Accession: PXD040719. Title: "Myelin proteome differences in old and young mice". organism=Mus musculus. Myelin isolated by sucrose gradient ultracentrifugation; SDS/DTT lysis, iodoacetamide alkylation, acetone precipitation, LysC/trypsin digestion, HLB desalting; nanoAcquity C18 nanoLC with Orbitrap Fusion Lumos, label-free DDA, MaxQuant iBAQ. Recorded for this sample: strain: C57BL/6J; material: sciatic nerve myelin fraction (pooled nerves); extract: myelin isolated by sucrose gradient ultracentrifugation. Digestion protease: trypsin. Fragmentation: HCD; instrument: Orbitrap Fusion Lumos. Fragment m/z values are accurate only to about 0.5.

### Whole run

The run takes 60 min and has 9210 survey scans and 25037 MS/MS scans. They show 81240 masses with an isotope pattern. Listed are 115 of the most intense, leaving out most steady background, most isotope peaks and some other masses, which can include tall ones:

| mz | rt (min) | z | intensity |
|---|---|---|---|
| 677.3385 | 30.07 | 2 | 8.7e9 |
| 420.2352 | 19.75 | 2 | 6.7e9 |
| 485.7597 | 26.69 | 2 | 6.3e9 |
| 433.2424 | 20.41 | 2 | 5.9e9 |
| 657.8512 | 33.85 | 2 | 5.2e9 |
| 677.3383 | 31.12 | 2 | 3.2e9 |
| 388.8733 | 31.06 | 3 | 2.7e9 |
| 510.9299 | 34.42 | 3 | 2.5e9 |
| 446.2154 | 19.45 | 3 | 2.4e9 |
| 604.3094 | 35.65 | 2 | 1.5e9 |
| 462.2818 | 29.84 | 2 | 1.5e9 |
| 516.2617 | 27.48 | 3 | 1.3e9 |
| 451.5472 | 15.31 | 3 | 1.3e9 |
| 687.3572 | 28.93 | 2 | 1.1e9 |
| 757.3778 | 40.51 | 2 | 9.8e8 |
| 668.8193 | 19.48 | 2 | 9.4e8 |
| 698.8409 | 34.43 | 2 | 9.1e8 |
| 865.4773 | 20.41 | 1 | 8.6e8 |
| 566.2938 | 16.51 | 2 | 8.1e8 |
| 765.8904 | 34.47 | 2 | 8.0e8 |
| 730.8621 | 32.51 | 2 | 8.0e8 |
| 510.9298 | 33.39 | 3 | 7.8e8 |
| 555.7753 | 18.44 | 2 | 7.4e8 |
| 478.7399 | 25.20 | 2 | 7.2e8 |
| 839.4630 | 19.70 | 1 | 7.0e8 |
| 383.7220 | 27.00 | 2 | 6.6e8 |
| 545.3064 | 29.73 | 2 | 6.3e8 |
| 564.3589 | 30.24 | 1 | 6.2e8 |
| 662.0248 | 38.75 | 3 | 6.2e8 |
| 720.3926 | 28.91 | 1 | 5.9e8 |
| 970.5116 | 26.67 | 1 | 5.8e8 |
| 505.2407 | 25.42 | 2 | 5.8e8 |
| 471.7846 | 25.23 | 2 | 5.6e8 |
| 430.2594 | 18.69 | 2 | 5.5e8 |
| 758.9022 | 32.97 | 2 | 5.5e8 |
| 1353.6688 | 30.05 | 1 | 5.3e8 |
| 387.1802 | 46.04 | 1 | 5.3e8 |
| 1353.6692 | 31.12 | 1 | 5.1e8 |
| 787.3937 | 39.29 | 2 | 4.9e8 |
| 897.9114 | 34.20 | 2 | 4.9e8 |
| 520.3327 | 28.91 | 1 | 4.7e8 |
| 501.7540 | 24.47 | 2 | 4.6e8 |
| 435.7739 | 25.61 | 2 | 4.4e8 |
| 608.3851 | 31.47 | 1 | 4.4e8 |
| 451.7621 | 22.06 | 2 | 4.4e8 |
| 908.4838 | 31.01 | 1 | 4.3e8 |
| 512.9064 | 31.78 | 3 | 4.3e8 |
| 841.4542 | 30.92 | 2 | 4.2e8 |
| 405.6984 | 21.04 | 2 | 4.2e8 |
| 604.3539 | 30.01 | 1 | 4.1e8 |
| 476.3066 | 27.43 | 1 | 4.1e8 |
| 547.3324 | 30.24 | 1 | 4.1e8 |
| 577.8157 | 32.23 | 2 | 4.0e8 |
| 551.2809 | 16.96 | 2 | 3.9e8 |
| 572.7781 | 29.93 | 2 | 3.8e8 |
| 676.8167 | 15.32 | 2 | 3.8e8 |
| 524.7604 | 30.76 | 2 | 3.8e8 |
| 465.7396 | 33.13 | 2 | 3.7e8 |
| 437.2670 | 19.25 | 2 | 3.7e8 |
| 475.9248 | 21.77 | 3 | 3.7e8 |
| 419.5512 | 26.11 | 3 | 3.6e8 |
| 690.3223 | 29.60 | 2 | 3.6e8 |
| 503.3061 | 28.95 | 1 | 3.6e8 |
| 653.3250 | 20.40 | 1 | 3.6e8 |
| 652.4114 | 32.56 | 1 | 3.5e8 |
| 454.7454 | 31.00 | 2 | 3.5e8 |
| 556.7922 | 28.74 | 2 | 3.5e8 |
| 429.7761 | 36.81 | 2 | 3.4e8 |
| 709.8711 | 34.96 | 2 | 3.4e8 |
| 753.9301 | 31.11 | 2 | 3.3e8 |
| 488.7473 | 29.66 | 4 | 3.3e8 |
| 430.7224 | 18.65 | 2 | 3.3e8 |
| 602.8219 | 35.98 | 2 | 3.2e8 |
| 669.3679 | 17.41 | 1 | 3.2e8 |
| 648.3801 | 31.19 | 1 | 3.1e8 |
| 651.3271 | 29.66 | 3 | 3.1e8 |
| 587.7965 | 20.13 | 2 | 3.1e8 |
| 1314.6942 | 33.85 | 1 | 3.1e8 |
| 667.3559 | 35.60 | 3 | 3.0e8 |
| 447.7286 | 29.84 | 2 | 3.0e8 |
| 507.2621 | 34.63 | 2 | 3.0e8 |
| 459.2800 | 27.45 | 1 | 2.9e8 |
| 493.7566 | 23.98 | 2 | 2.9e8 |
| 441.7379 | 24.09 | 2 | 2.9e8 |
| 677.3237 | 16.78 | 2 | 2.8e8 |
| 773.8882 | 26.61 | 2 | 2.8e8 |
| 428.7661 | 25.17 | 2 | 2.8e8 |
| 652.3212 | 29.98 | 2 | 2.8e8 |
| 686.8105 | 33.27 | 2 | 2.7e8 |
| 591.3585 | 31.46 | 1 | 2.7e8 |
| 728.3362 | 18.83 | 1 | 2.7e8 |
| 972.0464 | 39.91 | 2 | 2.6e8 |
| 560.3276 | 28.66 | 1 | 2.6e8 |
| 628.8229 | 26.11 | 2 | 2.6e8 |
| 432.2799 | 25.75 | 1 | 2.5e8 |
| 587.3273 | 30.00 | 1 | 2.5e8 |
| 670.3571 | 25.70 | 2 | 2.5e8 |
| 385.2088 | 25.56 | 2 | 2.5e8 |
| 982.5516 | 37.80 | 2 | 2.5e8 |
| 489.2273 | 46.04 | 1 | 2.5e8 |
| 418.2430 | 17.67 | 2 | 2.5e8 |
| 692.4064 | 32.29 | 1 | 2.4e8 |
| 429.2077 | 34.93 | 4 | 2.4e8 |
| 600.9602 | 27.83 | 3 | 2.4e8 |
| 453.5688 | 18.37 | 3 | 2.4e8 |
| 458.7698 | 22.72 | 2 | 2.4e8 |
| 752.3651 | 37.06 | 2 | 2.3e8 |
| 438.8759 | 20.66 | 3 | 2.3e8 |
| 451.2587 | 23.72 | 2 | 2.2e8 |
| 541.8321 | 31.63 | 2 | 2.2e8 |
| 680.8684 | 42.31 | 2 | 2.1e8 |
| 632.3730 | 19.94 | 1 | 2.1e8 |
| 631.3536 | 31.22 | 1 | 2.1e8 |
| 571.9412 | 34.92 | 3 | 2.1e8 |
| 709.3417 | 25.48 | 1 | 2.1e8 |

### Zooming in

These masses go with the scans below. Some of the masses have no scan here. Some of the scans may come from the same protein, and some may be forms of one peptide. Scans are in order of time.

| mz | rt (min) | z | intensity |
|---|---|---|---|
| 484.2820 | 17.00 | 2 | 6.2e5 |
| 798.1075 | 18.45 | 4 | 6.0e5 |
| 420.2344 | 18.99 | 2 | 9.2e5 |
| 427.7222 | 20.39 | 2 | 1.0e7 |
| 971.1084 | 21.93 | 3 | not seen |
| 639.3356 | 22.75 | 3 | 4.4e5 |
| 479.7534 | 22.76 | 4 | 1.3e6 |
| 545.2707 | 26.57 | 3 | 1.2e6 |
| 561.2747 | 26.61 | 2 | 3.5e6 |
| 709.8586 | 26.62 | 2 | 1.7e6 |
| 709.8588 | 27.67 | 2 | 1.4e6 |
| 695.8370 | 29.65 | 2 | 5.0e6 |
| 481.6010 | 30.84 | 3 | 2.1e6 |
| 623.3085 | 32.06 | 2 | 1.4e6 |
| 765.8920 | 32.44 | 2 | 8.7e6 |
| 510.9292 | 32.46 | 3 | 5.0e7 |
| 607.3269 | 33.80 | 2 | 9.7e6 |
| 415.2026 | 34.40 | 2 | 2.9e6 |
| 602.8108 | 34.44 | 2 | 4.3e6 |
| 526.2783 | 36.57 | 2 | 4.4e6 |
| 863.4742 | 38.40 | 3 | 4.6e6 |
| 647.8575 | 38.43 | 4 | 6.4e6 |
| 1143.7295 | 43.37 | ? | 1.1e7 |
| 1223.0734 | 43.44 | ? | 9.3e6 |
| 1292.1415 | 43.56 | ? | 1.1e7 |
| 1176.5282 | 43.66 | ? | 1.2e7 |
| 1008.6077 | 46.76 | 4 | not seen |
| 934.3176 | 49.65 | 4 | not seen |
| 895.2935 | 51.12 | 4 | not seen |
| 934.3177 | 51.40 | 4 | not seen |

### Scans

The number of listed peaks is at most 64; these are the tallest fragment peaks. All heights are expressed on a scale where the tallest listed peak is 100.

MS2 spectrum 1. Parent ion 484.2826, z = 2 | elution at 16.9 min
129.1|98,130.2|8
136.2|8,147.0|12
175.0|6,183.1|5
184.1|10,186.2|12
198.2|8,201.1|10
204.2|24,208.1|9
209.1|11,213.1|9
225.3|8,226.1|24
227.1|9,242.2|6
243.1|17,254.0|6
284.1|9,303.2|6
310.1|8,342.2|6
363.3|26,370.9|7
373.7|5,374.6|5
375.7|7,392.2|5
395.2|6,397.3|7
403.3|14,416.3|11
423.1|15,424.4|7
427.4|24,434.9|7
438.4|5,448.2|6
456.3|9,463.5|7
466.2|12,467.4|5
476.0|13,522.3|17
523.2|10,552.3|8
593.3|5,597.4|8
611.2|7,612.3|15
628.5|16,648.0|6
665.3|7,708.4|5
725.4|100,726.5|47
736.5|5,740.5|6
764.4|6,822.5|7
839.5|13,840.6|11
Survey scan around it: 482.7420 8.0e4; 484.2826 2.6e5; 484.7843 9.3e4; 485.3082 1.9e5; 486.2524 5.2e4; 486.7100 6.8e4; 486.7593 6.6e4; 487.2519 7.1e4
Candidate sequences:
1) KNPPDIVGK | 0.99
What each peak is:
129.1 y1-H2O
147.0 y1
186.2 y2-H2O
204.2 y2
226.1 b2-NH3
243.1 b2
303.2 y3
363.3 y7++
416.3 y4
552.3 b5
628.5 y6
665.3 b6
708.4 y7-NH3
725.4 y7
726.5 y7 isotope
736.5 a7
764.4 b7
822.5 y8-NH3
839.5 y8

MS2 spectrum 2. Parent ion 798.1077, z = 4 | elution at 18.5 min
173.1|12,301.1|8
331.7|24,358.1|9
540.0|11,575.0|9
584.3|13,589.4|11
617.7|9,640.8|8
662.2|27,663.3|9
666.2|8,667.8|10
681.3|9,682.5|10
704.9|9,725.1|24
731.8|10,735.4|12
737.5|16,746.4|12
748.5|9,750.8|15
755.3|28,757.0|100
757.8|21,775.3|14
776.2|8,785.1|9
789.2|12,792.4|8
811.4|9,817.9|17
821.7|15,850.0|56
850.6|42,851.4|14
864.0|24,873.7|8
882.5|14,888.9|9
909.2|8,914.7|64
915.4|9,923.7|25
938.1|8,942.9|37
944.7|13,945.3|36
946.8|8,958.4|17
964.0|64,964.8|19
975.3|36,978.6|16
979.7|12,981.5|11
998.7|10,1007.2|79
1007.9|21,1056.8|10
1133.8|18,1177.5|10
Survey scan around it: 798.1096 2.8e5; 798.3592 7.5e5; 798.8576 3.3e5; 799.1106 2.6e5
Candidate sequences:
1) GDQGPM[+15.9949]GHQGPVGQEGEPGRP[+15.9949]GSP[+15.9949]GLP[+15.9949]GM[+15.9949]P[+15.9949]GR | 0.40
2) GDQGP[+15.9949]MGHQGPVGQEGEPGRP[+15.9949]GSP[+15.9949]GLP[+15.9949]GM[+15.9949]P[+15.9949]GR | 0.15
3) GDQGP[+15.9949]MGHQGPVGQEGEP[+15.9949]GRPGSP[+15.9949]GLP[+15.9949]GM[+15.9949]P[+15.9949]GR | 0.15
Too few site-determining ions to place the modification firmly.
What each peak is, assuming the first:
173.1 b2
301.1 b3
331.7 y6++
358.1 b4
540.0 b11++
584.3 b6-H2O
589.4 b12++
617.7 b13++
662.2 y6
663.3 y6 isotope
704.9 y21+++
746.4 b15++
757.0 y15++
775.3 y7
776.2 y7 isotope
821.7 y16++
850.0 y17++
914.7 y18++
945.3 y9
964.0 y29+++
978.6 y19++
981.5 b10
1007.2 y20++
1056.8 y21++
1133.8 y23++
1177.5 b12

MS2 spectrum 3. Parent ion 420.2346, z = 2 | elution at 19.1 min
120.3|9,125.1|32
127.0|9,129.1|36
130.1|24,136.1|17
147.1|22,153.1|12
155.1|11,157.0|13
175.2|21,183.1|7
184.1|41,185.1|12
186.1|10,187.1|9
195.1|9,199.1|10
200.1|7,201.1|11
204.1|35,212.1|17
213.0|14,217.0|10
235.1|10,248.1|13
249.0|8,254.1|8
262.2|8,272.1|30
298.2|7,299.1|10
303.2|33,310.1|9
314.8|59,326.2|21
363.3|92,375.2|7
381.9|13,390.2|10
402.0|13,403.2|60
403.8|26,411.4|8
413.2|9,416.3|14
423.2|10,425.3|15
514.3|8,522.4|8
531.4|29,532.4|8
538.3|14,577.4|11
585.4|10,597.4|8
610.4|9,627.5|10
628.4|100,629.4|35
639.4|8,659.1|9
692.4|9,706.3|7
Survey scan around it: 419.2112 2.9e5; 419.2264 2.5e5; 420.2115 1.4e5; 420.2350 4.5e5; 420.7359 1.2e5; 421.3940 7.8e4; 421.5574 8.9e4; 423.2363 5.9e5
Relative to scan 1, the neutral mass is about 128.10 Da lighter. The peaks in common include scan 1's y1, y2, y3, y4, y6 and y7++.
Candidate sequences:
1) NPPDIVGK | 0.99
What each peak is:
129.1 y1-H2O
147.1 y1
184.1 a2
195.1 b2-NH3
204.1 y2
212.1 b2
303.2 y3
314.8 y6++
363.3 y7++
411.4 p-H2O++
416.3 y4
514.3 y5-NH3
531.4 y5
532.4 y5 isotope
610.4 y6-H2O
628.4 y6
629.4 y6 isotope

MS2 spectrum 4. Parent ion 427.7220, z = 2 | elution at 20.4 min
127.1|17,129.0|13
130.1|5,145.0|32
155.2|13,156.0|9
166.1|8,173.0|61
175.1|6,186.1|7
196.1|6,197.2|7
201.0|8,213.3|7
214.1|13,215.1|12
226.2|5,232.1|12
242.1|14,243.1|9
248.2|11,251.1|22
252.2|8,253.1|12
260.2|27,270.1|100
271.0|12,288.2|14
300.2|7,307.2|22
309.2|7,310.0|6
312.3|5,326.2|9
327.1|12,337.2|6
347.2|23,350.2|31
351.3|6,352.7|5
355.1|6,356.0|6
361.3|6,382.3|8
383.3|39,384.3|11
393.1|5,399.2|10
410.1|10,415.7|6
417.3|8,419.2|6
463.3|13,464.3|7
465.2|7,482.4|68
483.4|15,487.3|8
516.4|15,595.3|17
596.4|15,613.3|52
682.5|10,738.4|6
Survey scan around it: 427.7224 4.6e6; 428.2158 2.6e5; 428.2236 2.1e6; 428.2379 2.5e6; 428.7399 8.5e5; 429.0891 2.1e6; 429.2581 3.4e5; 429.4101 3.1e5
Candidate sequences:
1) DGSIVIHN | 0.99
What each peak is:
145.0 a2
173.0 b2
232.1 a3
242.1 b3-H2O
253.1 y2-NH3
260.2 b3
270.1 y2
383.3 y3
384.3 y3 isotope
482.4 y4
483.4 y4 isotope
595.3 y5
682.5 y6

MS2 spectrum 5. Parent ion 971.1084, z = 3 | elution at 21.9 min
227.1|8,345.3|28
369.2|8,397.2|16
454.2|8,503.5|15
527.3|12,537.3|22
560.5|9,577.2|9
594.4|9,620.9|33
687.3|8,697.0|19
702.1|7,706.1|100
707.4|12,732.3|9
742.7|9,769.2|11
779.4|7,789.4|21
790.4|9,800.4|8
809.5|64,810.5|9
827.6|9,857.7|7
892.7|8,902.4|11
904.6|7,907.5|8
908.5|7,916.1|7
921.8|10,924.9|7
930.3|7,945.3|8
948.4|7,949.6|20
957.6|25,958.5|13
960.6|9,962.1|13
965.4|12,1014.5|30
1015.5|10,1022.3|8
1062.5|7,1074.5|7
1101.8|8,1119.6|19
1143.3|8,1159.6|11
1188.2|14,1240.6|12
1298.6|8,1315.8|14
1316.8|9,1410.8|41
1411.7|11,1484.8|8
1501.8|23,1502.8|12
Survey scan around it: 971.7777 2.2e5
Candidate sequences:
1) GP[+15.9949]P[+15.9949]GPVGPP[+15.9949]GSNGPVGEP[+15.9949]GPEGPAGNDGTP[+15.9949]GR | 0.50
2) GP[+15.9949]P[+15.9949]GPVGP[+15.9949]PGSNGPVGEP[+15.9949]GPEGPAGNDGTP[+15.9949]GR | 0.10
3) GPP[+15.9949]GP[+15.9949]VGP[+15.9949]PGSNGPVGEP[+15.9949]GPEGPAGNDGTP[+15.9949]GR | 0.10
Too few site-determining ions to place the modification firmly.
What each peak is, assuming the first:
345.3 y3
503.5 y5
537.3 b6
560.5 b13++
594.4 b7
620.9 y13++
687.3 b16++
706.1 y15++
732.3 y7
742.7 b17-H2O++
789.4 y8
790.4 y8 isotope
827.6 b19-H2O++
948.4 b11
949.6 b21++
957.6 y10
958.5 y10 isotope
965.4 p-H2O+++
1014.5 y11
1015.5 y11 isotope
1062.5 b12
1119.6 b13
1159.6 y25++
1188.2 y26++
1240.6 y13
1298.6 b15-NH3
1315.8 b15
1316.8 b15 isotope
1410.8 y15
1411.7 y15 isotope
1484.8 b17-NH3
1501.8 b17
1502.8 b17 isotope

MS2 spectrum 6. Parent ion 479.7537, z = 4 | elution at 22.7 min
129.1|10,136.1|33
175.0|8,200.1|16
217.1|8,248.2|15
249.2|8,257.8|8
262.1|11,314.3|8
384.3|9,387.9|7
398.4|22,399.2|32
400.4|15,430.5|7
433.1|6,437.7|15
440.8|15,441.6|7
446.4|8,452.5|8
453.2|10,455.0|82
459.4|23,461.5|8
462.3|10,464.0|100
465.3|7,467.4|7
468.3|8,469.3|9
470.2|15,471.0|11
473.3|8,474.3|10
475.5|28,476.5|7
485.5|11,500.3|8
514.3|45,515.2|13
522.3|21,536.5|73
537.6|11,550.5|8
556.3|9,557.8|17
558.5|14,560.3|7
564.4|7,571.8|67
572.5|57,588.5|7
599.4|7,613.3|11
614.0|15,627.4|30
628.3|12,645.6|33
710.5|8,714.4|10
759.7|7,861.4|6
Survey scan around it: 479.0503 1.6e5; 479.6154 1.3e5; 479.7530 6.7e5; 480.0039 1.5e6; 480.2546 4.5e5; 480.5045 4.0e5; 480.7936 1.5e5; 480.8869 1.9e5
Candidate sequences:
1) RGRQTPVLYAM[+15.9949]LDHSR | 0.99
What each peak is:
129.1 a1
136.1 immonium Y
175.0 y1
200.1 y3++
257.8 y4++
262.1 y2
314.3 y5++
387.9 y6++
398.4 b7++
399.2 y3
455.0 b8++
475.5 p-H2O++++
514.3 y4
515.2 y4 isotope
536.5 b9++
571.8 b10++
599.4 b5
627.4 y5
628.3 y5 isotope
645.6 b11++
759.7 b13++

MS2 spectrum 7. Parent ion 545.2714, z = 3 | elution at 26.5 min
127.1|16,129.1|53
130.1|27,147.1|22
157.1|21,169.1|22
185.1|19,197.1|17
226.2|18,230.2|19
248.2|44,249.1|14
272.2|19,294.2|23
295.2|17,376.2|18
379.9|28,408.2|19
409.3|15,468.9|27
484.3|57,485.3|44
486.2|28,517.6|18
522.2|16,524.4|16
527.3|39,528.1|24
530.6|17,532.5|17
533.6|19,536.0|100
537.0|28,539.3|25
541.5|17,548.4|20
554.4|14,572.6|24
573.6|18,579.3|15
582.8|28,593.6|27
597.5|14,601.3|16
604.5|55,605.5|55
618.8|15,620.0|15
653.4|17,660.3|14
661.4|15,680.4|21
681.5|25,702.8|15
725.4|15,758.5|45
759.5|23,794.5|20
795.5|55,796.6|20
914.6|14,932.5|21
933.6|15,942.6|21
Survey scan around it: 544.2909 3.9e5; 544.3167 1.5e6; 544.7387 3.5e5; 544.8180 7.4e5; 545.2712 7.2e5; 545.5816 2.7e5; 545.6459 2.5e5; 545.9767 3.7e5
Candidate sequences:
1) QTPVLYAM[+15.9949]LDHSRS | 0.65
What each peak is:
230.2 b2
408.2 b4-H2O
517.6 b9++
548.4 y9++
601.3 y5
604.5 y10++
702.8 y12++
932.5 y8
933.6 y8 isotope

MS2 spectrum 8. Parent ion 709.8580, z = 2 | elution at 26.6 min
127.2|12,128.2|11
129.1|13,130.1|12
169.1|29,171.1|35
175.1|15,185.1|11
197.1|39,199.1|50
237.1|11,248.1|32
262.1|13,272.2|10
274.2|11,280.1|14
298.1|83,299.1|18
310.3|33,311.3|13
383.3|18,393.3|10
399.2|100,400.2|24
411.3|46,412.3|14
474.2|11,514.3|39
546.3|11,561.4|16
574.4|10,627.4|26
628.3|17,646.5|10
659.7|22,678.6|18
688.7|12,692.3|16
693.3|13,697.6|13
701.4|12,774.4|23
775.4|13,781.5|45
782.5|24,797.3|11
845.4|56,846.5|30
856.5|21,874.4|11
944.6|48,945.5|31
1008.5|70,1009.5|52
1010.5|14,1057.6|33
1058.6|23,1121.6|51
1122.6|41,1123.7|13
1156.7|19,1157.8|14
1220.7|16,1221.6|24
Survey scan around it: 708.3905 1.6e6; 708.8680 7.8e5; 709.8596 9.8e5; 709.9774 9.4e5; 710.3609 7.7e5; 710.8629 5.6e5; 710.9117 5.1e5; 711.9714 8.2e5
Compared with scan 6, this peptide measures about 497.28 Da lighter. Recurring here: scan 6's y1, y2, y3, y4 and y5.
Candidate sequences:
1) TPVLYAM[+15.9949]LDHSR | 0.99
What each peak is:
171.1 a2
175.1 y1
199.1 b2
262.1 y2
280.1 b3-H2O
298.1 b3
383.3 a4
393.3 b4-H2O
399.2 y3
400.2 y3 isotope
411.3 b4
412.3 b4 isotope
514.3 y4
546.3 a5
561.4 y9++
574.4 b5
627.4 y5
659.7 y11++
774.4 y6
775.4 y6 isotope
845.4 y7
846.5 y7 isotope
1008.5 y8
1009.5 y8 isotope
1121.6 y9
1122.6 y9 isotope
1220.7 y10

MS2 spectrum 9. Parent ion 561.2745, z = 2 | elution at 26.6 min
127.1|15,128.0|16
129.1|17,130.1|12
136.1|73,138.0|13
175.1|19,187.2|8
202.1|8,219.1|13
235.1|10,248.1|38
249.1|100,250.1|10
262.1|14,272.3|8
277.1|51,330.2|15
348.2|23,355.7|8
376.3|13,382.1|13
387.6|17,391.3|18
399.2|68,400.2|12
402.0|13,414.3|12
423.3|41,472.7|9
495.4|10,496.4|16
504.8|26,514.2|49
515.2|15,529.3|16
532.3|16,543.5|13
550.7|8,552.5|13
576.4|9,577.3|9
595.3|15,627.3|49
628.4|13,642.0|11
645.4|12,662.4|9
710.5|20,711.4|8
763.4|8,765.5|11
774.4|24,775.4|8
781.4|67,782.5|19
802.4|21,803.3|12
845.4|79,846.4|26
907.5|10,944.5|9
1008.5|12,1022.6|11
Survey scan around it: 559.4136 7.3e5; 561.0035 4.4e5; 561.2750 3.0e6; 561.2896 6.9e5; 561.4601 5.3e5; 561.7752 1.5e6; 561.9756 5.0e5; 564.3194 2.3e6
Compared with scan 8, the neutral mass is about 297.17 Da lighter. The two peak together, so the shorter may have broken off the longer in the ion source. The peaks in common include scan 8's y1, y2, y3, y4, y5, y6, y7 and y8. Moved by the same mass: that scan's b5 to 277.1 (b2 here).
Candidate sequences:
1) LYAM[+15.9949]LDHSR | 0.99
What each peak is:
136.1 immonium Y
175.1 y1
249.1 a2
262.1 y2
277.1 b2
330.2 b3-H2O
348.2 b3
382.1 y3-NH3
399.2 y3
400.2 y3 isotope
423.3 y7++
504.8 y8++
514.2 y4
515.2 y4 isotope
552.5 p-H2O++
627.3 y5
628.4 y5 isotope
774.4 y6
775.4 y6 isotope
845.4 y7
846.4 y7 isotope
1008.5 y8

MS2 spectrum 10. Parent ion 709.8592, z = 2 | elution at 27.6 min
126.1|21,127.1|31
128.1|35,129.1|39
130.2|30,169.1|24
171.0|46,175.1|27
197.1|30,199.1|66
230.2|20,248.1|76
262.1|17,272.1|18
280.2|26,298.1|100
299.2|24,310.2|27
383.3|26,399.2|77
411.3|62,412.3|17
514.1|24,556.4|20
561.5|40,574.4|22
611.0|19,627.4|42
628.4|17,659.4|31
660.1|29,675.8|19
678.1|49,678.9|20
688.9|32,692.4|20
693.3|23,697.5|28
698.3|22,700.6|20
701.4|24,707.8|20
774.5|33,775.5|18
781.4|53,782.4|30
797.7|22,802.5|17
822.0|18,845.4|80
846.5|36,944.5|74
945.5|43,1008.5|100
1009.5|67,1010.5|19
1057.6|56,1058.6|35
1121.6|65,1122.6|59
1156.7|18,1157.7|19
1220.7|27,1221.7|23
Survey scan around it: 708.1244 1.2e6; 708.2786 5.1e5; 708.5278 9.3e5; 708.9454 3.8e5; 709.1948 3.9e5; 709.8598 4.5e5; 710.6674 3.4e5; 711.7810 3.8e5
Same precursor as scan 8. Shared peaks include scan 8's y5, y6, y7, y8, y9, y9++, y10 and y11++.
Candidate sequences:
1) TPVLYAM[+15.9949]LDHSR | 0.99
What each peak is:
171.0 a2
175.1 y1
199.1 b2
262.1 y2
280.2 b3-H2O
298.1 b3
383.3 a4
399.2 y3
411.3 b4
412.3 b4 isotope
556.4 b5-H2O
561.5 y9++
574.4 b5
611.0 y10++
627.4 y5
628.4 y5 isotope
659.4 y11++
774.5 y6
775.5 y6 isotope
845.4 y7
846.5 y7 isotope
1008.5 y8
1009.5 y8 isotope
1121.6 y9
1157.7 b10
1220.7 y10
1221.7 y10 isotope

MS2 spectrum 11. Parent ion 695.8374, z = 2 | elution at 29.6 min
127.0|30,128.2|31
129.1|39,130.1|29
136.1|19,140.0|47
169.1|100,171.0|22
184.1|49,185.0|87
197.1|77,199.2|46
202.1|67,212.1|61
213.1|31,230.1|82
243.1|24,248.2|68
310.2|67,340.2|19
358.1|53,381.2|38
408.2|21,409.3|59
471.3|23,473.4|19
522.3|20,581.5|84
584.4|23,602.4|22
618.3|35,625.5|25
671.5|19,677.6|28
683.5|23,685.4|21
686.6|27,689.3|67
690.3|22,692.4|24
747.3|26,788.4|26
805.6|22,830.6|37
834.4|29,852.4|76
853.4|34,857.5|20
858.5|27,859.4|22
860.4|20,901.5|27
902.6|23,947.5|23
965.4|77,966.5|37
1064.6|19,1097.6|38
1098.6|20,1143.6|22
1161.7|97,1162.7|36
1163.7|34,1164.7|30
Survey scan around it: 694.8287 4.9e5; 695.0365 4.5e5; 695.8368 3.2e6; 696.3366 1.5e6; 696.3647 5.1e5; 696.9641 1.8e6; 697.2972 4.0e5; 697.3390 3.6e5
Candidate sequences:
1) QTPVLYAM[+15.9949]LDHS | 0.99
What each peak is:
136.1 immonium Y
202.1 a2
212.1 b2-H2O
230.1 b2
243.1 y2
310.2 b3-NH3
340.2 y3-H2O
358.1 y3
408.2 b4-H2O
409.3 b4-NH3
471.3 y4
522.3 b5-NH3
581.5 y10++
618.3 y5
685.4 b6-NH3
689.3 y6
690.3 y6 isotope
834.4 y7-H2O
852.4 y7
853.4 y7 isotope
947.5 y8-H2O
965.4 y8
966.5 y8 isotope
1064.6 y9
1143.6 y10-H2O
1161.7 y10
1162.7 y10 isotope

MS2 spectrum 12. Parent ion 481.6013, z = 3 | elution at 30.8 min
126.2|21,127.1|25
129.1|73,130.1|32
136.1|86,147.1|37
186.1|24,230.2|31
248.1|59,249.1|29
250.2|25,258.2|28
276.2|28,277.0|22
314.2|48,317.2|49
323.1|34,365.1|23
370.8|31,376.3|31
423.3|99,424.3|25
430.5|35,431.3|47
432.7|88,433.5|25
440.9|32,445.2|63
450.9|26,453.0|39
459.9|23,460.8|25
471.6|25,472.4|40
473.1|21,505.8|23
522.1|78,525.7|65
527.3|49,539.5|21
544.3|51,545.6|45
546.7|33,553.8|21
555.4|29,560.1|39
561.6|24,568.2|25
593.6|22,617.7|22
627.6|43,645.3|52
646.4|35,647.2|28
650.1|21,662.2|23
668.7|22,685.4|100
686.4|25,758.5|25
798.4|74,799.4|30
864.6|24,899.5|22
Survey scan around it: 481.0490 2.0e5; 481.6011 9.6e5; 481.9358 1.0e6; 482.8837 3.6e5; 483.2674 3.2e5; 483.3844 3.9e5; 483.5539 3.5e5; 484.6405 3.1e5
Candidate sequences:
1) KTSQVTLYVFEK | 0.99
What each peak is:
129.1 y1-H2O
136.1 immonium Y
147.1 y1
230.2 b2
258.2 y2-H2O
276.2 y2
317.2 b3
323.1 b6++
423.3 y3
424.3 y3 isotope
445.2 b4
522.1 y4
544.3 b5
645.3 b6
685.4 y5
686.4 y5 isotope
758.5 b7
798.4 y6
799.4 y6 isotope
899.5 y7

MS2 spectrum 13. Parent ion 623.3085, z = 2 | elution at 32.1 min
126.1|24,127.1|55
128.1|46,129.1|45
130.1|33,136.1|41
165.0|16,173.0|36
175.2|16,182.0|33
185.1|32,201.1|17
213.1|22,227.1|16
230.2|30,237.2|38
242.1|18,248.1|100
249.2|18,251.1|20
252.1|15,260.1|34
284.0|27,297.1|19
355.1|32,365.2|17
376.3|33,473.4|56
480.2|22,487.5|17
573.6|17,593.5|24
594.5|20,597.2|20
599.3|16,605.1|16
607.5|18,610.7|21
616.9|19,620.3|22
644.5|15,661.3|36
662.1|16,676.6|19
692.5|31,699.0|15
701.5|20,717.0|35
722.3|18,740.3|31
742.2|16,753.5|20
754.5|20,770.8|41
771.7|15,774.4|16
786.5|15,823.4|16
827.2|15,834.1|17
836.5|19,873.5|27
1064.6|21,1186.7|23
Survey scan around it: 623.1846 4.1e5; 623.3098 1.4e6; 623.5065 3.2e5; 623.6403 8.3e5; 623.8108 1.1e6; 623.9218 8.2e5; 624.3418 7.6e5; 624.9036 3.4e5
Against scan 4, this peptide measures about 391.17 Da heavier. The peaks in common include scan 4's b2 and b3. Moved by the same mass: scan 4's y2 to 661.3 (y5 here), y3 to 774.4 (y6 here), y4 to 873.5 (y7 here).
Candidate sequences:
1) DGSIVIHNLDY | 0.99
What each peak is:
136.1 immonium Y
165.0 y1-NH3
173.0 b2
182.0 y1
242.1 b3-H2O
260.1 b3
297.1 y2
355.1 b4-H2O
661.3 y5
722.3 b7
774.4 y6
836.5 b8
873.5 y7
1064.6 b10

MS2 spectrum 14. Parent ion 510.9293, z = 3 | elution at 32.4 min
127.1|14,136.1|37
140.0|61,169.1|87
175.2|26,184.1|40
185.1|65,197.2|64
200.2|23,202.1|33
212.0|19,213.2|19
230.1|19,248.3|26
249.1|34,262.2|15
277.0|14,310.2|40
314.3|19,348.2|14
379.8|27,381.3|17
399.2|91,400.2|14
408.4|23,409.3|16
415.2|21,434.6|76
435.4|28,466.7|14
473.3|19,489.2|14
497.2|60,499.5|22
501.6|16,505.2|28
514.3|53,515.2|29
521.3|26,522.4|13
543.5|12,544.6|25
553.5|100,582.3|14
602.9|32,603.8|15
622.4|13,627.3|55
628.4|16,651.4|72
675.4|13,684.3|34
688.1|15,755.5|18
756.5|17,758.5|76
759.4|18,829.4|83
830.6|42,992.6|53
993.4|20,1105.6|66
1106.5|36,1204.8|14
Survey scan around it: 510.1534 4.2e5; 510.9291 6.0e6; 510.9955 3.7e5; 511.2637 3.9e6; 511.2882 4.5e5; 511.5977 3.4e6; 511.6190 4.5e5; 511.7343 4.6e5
Compared with scan 10, the neutral mass is about 112.06 Da heavier. The peaks in common include that scan's y1, y2, y3 and y5.
Candidate sequences:
1) QTPVLYAMLDHSR | 0.99
What each peak is:
136.1 immonium Y
175.2 y1
200.2 y3++
202.1 a2
213.2 b2-NH3
230.1 b2
262.2 y2
310.2 b3-NH3
314.3 y5++
379.8 y6++
381.3 y3-H2O
399.2 y3
400.2 y3 isotope
408.4 b4-H2O
415.2 y7++
497.2 y8++
505.2 p-H2O+++
514.3 y4
521.3 b5-H2O
553.5 y9++
602.9 y10++
627.3 y5
628.4 y5 isotope
651.4 y11++
755.5 b7-H2O
758.5 y6
759.4 y6 isotope
829.4 y7
830.6 y7 isotope
992.6 y8
993.4 y8 isotope
1105.6 y9
1106.5 y9 isotope
1204.8 y10

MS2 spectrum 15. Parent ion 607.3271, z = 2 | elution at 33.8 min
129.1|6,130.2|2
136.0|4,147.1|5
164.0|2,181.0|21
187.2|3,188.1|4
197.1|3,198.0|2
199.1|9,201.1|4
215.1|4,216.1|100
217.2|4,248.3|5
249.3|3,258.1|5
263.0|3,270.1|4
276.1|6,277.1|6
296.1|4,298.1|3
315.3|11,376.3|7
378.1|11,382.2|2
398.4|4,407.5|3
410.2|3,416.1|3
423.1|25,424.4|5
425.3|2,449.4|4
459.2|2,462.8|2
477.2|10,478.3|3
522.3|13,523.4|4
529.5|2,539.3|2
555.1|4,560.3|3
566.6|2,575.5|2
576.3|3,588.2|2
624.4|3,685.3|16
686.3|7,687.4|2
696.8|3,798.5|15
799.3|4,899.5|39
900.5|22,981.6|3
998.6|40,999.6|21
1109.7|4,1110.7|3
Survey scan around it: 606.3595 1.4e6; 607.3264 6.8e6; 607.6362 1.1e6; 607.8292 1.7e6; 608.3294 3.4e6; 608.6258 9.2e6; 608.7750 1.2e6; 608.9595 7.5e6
Compared with scan 12, the neutral mass is about 229.14 Da lighter. The peaks in common include that scan's y1, y2, y3, y4, y5, y6 and y7. Moved by the same mass: that scan's b4 to 216.1 (b2 here), b5 to 315.3 (b3 here), b6 to 416.1 (b4 here).
Candidate sequences:
1) SQVTLYVFEK | 0.99
What each peak is:
129.1 y1-H2O
136.0 immonium Y
147.1 y1
188.1 a2
199.1 b2-NH3
216.1 b2
258.1 y2-H2O
276.1 y2
298.1 b3-NH3
315.3 b3
416.1 b4
423.1 y3
522.3 y4
523.4 y4 isotope
685.3 y5
686.3 y5 isotope
798.5 y6
899.5 y7
900.5 y7 isotope
981.6 y8-NH3
998.6 y8
999.6 y8 isotope
1109.7 y9-NH3
1110.7 y9-NH3 isotope

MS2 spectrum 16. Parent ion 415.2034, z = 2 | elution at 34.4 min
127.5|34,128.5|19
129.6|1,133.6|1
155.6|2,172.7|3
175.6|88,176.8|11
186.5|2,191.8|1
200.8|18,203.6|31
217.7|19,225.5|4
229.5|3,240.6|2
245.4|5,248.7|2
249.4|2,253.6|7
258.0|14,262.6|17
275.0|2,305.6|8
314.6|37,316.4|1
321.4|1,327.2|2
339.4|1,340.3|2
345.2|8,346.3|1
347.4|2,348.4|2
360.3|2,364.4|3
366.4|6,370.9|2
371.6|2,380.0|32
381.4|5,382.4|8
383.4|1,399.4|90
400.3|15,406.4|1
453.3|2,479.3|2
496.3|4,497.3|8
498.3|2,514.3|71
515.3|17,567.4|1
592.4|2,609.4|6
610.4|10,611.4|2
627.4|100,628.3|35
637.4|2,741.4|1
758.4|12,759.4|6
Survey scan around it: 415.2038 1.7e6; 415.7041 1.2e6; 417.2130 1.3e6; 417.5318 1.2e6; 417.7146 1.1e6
Compared with scan 14, the neutral mass is about 701.37 Da lighter. The peaks in common include scan 14's y3, y4, y5, y5++, y6 and y6++.
Candidate sequences:
1) AMLDHSR | 0.99
What each peak is:
258.0 y4++
314.6 y5++
380.0 y6++
381.4 y3-H2O
382.4 y3-NH3
383.4 y3-NH3 isotope
399.4 y3
400.3 y3 isotope
496.3 y4-H2O
497.3 y4-NH3
498.3 y4-NH3 isotope
514.3 y4
515.3 y4 isotope
609.4 y5-H2O
610.4 y5-NH3
611.4 y5-NH3 isotope
627.4 y5
628.3 y5 isotope
637.4 b6-H2O
758.4 y6
759.4 y6 isotope

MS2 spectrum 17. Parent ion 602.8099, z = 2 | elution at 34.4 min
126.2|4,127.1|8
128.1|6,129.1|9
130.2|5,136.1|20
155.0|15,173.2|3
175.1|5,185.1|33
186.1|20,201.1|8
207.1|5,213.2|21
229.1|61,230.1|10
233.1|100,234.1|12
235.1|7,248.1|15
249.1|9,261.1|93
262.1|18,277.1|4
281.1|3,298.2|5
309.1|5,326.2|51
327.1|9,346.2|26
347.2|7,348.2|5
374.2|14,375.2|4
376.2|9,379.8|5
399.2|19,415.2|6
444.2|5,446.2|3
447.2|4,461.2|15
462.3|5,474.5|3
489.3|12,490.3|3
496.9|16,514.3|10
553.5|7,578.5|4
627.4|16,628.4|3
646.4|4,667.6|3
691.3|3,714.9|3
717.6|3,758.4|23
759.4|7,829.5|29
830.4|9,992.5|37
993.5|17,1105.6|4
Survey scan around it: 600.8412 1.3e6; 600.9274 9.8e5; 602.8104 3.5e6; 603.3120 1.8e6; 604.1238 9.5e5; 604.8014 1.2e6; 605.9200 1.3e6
Relative to scan 14, the neutral mass is about 326.16 Da lighter. Shared peaks include that scan's y6, y6++, y7, y7++, y8, y8++, y9 and y9++.
Candidate sequences:
1) VLYAMLDHSR | 0.99
What each peak is:
136.1 immonium Y
175.1 y1
185.1 a2
213.2 b2
376.2 b3
379.8 y6++
399.2 y3
415.2 y7++
447.2 b4
496.9 y8++
514.3 y4
553.5 y9++
578.5 b5
627.4 y5
628.4 y5 isotope
758.4 y6
759.4 y6 isotope
829.5 y7
830.4 y7 isotope
992.5 y8
993.5 y8 isotope
1105.6 y9

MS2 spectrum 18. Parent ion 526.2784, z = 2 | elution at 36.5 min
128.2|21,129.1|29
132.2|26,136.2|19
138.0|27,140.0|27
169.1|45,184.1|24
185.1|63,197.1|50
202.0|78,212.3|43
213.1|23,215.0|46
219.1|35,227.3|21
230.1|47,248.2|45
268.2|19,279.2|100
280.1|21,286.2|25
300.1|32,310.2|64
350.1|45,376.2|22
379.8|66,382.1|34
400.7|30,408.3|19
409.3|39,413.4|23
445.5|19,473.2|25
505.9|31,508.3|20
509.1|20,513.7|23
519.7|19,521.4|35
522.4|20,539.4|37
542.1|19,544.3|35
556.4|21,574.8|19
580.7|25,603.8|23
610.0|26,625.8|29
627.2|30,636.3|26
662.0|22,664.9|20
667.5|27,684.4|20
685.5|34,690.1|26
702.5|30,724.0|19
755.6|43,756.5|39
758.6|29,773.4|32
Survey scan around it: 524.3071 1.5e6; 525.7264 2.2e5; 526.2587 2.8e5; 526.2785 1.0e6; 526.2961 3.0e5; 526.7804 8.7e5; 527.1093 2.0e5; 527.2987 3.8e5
Against scan 11, this peptide measures about 339.12 Da lighter. Shared peaks include scan 11's b2. Moved by the same mass: that scan's y4 to 132.2 (y1 here), y5 to 279.2 (y2 here), y6 to 350.1 (y3 here).
Candidate sequences:
1) QTPVLYAM[+15.9949]L | 0.99
What each peak is:
132.2 y1
136.2 immonium Y
202.0 a2
230.1 b2
279.2 y2
310.2 b3-NH3
350.1 y3
539.4 b5
684.4 b6-H2O
702.5 b6
773.4 b7

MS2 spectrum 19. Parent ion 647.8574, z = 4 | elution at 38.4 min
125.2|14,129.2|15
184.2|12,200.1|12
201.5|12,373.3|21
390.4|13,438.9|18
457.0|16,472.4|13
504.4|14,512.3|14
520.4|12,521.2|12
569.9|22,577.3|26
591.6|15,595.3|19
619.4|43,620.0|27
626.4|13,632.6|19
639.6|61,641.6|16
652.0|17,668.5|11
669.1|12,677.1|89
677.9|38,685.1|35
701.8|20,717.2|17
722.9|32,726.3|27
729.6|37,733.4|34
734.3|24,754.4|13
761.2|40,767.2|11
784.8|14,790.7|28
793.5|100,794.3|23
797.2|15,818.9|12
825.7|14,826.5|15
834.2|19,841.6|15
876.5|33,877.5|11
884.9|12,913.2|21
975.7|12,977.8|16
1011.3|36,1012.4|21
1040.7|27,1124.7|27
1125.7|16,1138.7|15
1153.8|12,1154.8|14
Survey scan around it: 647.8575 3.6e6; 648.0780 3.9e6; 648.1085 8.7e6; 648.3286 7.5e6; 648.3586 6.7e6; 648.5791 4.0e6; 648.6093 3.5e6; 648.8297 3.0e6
Candidate sequences:
1) NPPDIVGKTSQVTLYVFEKVPTR | 0.99
What each peak is:
184.2 a2
373.3 y3
438.9 y7++
472.4 y4
626.4 y10++
652.0 y17+++
677.1 y11++
685.1 y18+++
722.9 y19+++
726.3 b14++ or y12++
729.6 y6
761.2 y20+++
790.7 y13++
793.5 y21+++ or a8
834.2 y14++
876.5 y7
877.5 y7 isotope
884.9 y15++
975.7 y8
1138.7 y9

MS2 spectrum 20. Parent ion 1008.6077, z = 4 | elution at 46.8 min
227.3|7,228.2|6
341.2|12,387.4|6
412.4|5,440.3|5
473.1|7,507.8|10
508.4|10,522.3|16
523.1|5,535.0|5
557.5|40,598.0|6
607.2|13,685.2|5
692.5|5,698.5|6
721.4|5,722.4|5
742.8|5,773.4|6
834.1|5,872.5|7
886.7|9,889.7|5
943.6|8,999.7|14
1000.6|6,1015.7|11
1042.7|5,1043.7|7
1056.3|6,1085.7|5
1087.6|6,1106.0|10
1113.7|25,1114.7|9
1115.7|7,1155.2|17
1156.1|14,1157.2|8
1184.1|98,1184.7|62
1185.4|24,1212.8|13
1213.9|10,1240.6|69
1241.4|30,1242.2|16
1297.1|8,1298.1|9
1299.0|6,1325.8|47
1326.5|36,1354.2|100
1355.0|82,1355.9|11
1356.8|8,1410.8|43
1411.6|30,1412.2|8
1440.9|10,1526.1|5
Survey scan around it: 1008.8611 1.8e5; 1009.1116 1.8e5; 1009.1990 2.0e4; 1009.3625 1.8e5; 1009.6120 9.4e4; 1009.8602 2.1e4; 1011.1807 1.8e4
Candidate sequences:
1) VPTRYGVVLGAVIGGILGVVLLLLLLFYLIRYCWLR | 0.90
What each peak is:
387.4 b7++
557.5 b11++
607.2 b12++
872.5 b8
886.7 y13++
999.7 y15++
1042.7 b10
1056.3 y16++
1085.7 a11
1106.0 y17++
1113.7 b11
1114.7 b11 isotope
1155.2 y18++
1184.1 y19++
1184.7 a12
1212.8 b12
1213.9 b12 isotope
1240.6 y20++
1297.1 y21++
1354.2 y23++
1410.8 y24++

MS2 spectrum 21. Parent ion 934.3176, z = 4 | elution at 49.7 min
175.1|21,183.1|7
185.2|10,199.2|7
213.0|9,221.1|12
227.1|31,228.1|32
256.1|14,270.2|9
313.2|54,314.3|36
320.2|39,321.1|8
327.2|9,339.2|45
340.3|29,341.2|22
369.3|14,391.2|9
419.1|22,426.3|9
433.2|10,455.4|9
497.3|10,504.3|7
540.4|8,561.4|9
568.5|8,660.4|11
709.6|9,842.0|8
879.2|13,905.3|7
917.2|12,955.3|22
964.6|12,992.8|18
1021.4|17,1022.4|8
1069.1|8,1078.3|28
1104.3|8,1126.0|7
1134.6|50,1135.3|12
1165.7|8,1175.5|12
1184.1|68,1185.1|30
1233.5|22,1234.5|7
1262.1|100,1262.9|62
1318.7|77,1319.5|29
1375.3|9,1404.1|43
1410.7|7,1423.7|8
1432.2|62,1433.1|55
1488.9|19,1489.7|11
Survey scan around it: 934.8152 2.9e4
Candidate sequences:
1) YGVVLGAVIGGILGVVLLLLLLFYLIRYCWLRR | 0.99
What each peak is:
175.1 y1
221.1 b2
313.2 y2-H2O
320.2 b3
391.2 a4
419.1 b4
426.3 y3-H2O
504.3 a5
561.4 a6
660.4 b7
879.2 y21+++ or y6-NH3
917.2 y22+++
955.3 y24+++
964.6 y14++
992.8 y25+++
1021.4 y15++
1134.6 y17++
1165.7 y8
1184.1 y18++
1233.5 y19++
1262.1 y20++
1318.7 y21++
1375.3 y22++
1432.2 y24++
1488.9 y25++

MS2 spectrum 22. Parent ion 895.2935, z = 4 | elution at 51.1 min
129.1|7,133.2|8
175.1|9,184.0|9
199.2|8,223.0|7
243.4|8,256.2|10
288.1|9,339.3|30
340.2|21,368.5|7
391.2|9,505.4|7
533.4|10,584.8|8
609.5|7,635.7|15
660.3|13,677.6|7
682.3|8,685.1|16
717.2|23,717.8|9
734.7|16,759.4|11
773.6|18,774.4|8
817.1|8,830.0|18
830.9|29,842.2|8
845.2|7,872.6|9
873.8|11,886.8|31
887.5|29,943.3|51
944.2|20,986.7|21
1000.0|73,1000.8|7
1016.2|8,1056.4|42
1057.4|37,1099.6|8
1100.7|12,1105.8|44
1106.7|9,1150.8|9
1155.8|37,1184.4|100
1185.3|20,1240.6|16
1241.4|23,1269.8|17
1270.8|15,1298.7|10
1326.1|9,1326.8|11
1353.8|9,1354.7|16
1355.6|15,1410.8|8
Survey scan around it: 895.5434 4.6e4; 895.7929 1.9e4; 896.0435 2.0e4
Against scan 21, this peptide measures about 156.10 Da lighter. The peaks in common include scan 21's b7 and y1. Moved by the same mass, divided by the ion's charge: scan 21's y14++ to 886.8 (y13++ here), y15++ to 943.3 (y14++ here), y17++ to 1056.4 (y16++ here), y18++ to 1105.8 (y17++ here), y21++ to 1240.6 (y20++ here).
Candidate sequences:
1) YGVVLGAVIGGILGVVLLLLLLFYLIRYCWLR | 0.98
What each peak is:
175.1 y1
288.1 y2
391.2 a4
505.4 y7++
660.3 b7
685.1 b15++
717.2 y10++
734.7 b16++
759.4 b8
773.6 y11++
830.0 y12++
872.6 b9
886.8 y13++
943.3 y14++
986.7 b11
1000.0 y15++
1056.4 y16++
1099.6 b12
1105.8 y17++
1240.6 y20++
1269.8 b14
1270.8 b14 isotope
1353.8 y23++
1410.8 y24++ or b27-H2O++

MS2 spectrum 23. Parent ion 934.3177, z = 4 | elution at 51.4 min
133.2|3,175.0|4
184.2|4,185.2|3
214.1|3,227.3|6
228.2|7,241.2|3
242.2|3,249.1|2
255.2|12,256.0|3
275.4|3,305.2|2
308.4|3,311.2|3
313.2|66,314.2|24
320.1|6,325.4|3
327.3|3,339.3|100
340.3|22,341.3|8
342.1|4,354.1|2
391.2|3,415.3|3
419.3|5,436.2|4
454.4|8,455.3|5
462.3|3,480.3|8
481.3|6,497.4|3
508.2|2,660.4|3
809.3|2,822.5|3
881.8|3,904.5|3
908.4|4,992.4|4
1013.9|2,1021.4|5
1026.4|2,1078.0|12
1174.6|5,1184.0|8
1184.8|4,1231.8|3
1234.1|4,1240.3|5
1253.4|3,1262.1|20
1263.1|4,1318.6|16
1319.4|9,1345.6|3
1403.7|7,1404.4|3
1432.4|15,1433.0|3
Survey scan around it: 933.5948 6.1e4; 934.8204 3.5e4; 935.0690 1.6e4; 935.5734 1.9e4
The same precursor as scan 21, but 2 min later. Shared peaks include that scan's b3, b4, b7, y1, y18++, y20++, y21++ and y24++.
Candidate sequences:
1) YGVVLGAVIGGILGVVLLLLLLFYLIRYCWLRR | 0.90
What each peak is:
175.0 y1
313.2 y2-H2O
320.1 b3
419.3 b4
660.4 b7
1078.0 y16++
1184.0 y18++
1262.1 y20++
1318.6 y21++
1432.4 y24++

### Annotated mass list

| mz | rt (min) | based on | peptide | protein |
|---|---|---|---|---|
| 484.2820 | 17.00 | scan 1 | KNPPDIVGK | Mpz |
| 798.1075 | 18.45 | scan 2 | GDQGPM[+15.9949]GHQGPVGQEGEPGRP[+15.9949]GSP[+15.9949]GLP[+15.9949]GM[+15.9949]P[+15.9949]GR (only a guess) | Col4a2, if the peptide is right |
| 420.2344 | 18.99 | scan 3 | NPPDIVGK | Mpz |
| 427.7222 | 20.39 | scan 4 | DGSIVIHN | Mpz |
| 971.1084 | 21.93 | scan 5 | GP[+15.9949]P[+15.9949]GPVGPP[+15.9949]GSNGPVGEP[+15.9949]GPEGPAGNDGTP[+15.9949]GR (uncertain) | Col5a2, if the peptide is right |
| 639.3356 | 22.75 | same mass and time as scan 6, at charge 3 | RGRQTPVLYAM[+15.9949]LDHSR | Mpz |
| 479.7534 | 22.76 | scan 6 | RGRQTPVLYAM[+15.9949]LDHSR | Mpz |
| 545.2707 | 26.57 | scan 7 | QTPVLYAM[+15.9949]LDHSRS (uncertain) | Mpz, if the peptide is right |
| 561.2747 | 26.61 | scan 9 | LYAM[+15.9949]LDHSR | Mpz |
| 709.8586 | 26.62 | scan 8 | TPVLYAM[+15.9949]LDHSR | Mpz |
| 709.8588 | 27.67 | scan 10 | TPVLYAM[+15.9949]LDHSR | Mpz |
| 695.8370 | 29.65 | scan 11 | QTPVLYAM[+15.9949]LDHS | Mpz |
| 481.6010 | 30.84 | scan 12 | KTSQVTLYVFEK | Mpz |
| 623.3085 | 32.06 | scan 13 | DGSIVIHNLDY | Mpz |
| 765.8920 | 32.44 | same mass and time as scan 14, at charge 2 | QTPVLYAMLDHSR | Mpz |
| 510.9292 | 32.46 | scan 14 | QTPVLYAMLDHSR | Mpz |
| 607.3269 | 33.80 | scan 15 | SQVTLYVFEK | Mpz |
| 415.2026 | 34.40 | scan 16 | AMLDHSR | Mpz |
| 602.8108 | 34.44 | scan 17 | VLYAMLDHSR | Mpz |
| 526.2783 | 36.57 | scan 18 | QTPVLYAM[+15.9949]L | Mpz |
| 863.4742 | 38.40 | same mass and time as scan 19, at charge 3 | NPPDIVGKTSQVTLYVFEKVPTR | Mpz |
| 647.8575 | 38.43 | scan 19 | NPPDIVGKTSQVTLYVFEKVPTR | Mpz |
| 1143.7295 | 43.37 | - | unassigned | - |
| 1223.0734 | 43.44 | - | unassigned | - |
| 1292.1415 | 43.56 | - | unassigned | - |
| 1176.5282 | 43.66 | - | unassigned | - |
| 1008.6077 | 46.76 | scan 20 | VPTRYGVVLGAVIGGILGVVLLLLLLFYLIRYCWLR | Mpz |
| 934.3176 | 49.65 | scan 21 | YGVVLGAVIGGILGVVLLLLLLFYLIRYCWLRR | Mpz |
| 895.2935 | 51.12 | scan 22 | YGVVLGAVIGGILGVVLLLLLLFYLIRYCWLR | Mpz |
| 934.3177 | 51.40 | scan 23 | YGVVLGAVIGGILGVVLLLLLLFYLIRYCWLRR | Mpz |

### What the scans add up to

- Scans 1, 3, 4, 6, 8, 9, 10, 11, 12, 13, 14, 15, 16, 17, 18, 19, 20, 21, 22 and 23: 18 peptides of Myelin protein P0 (Mpz, P27573). These scans cover residues 109-119, 130-186 and 212-227 of its 248 residues. Scan 7 may belong here too.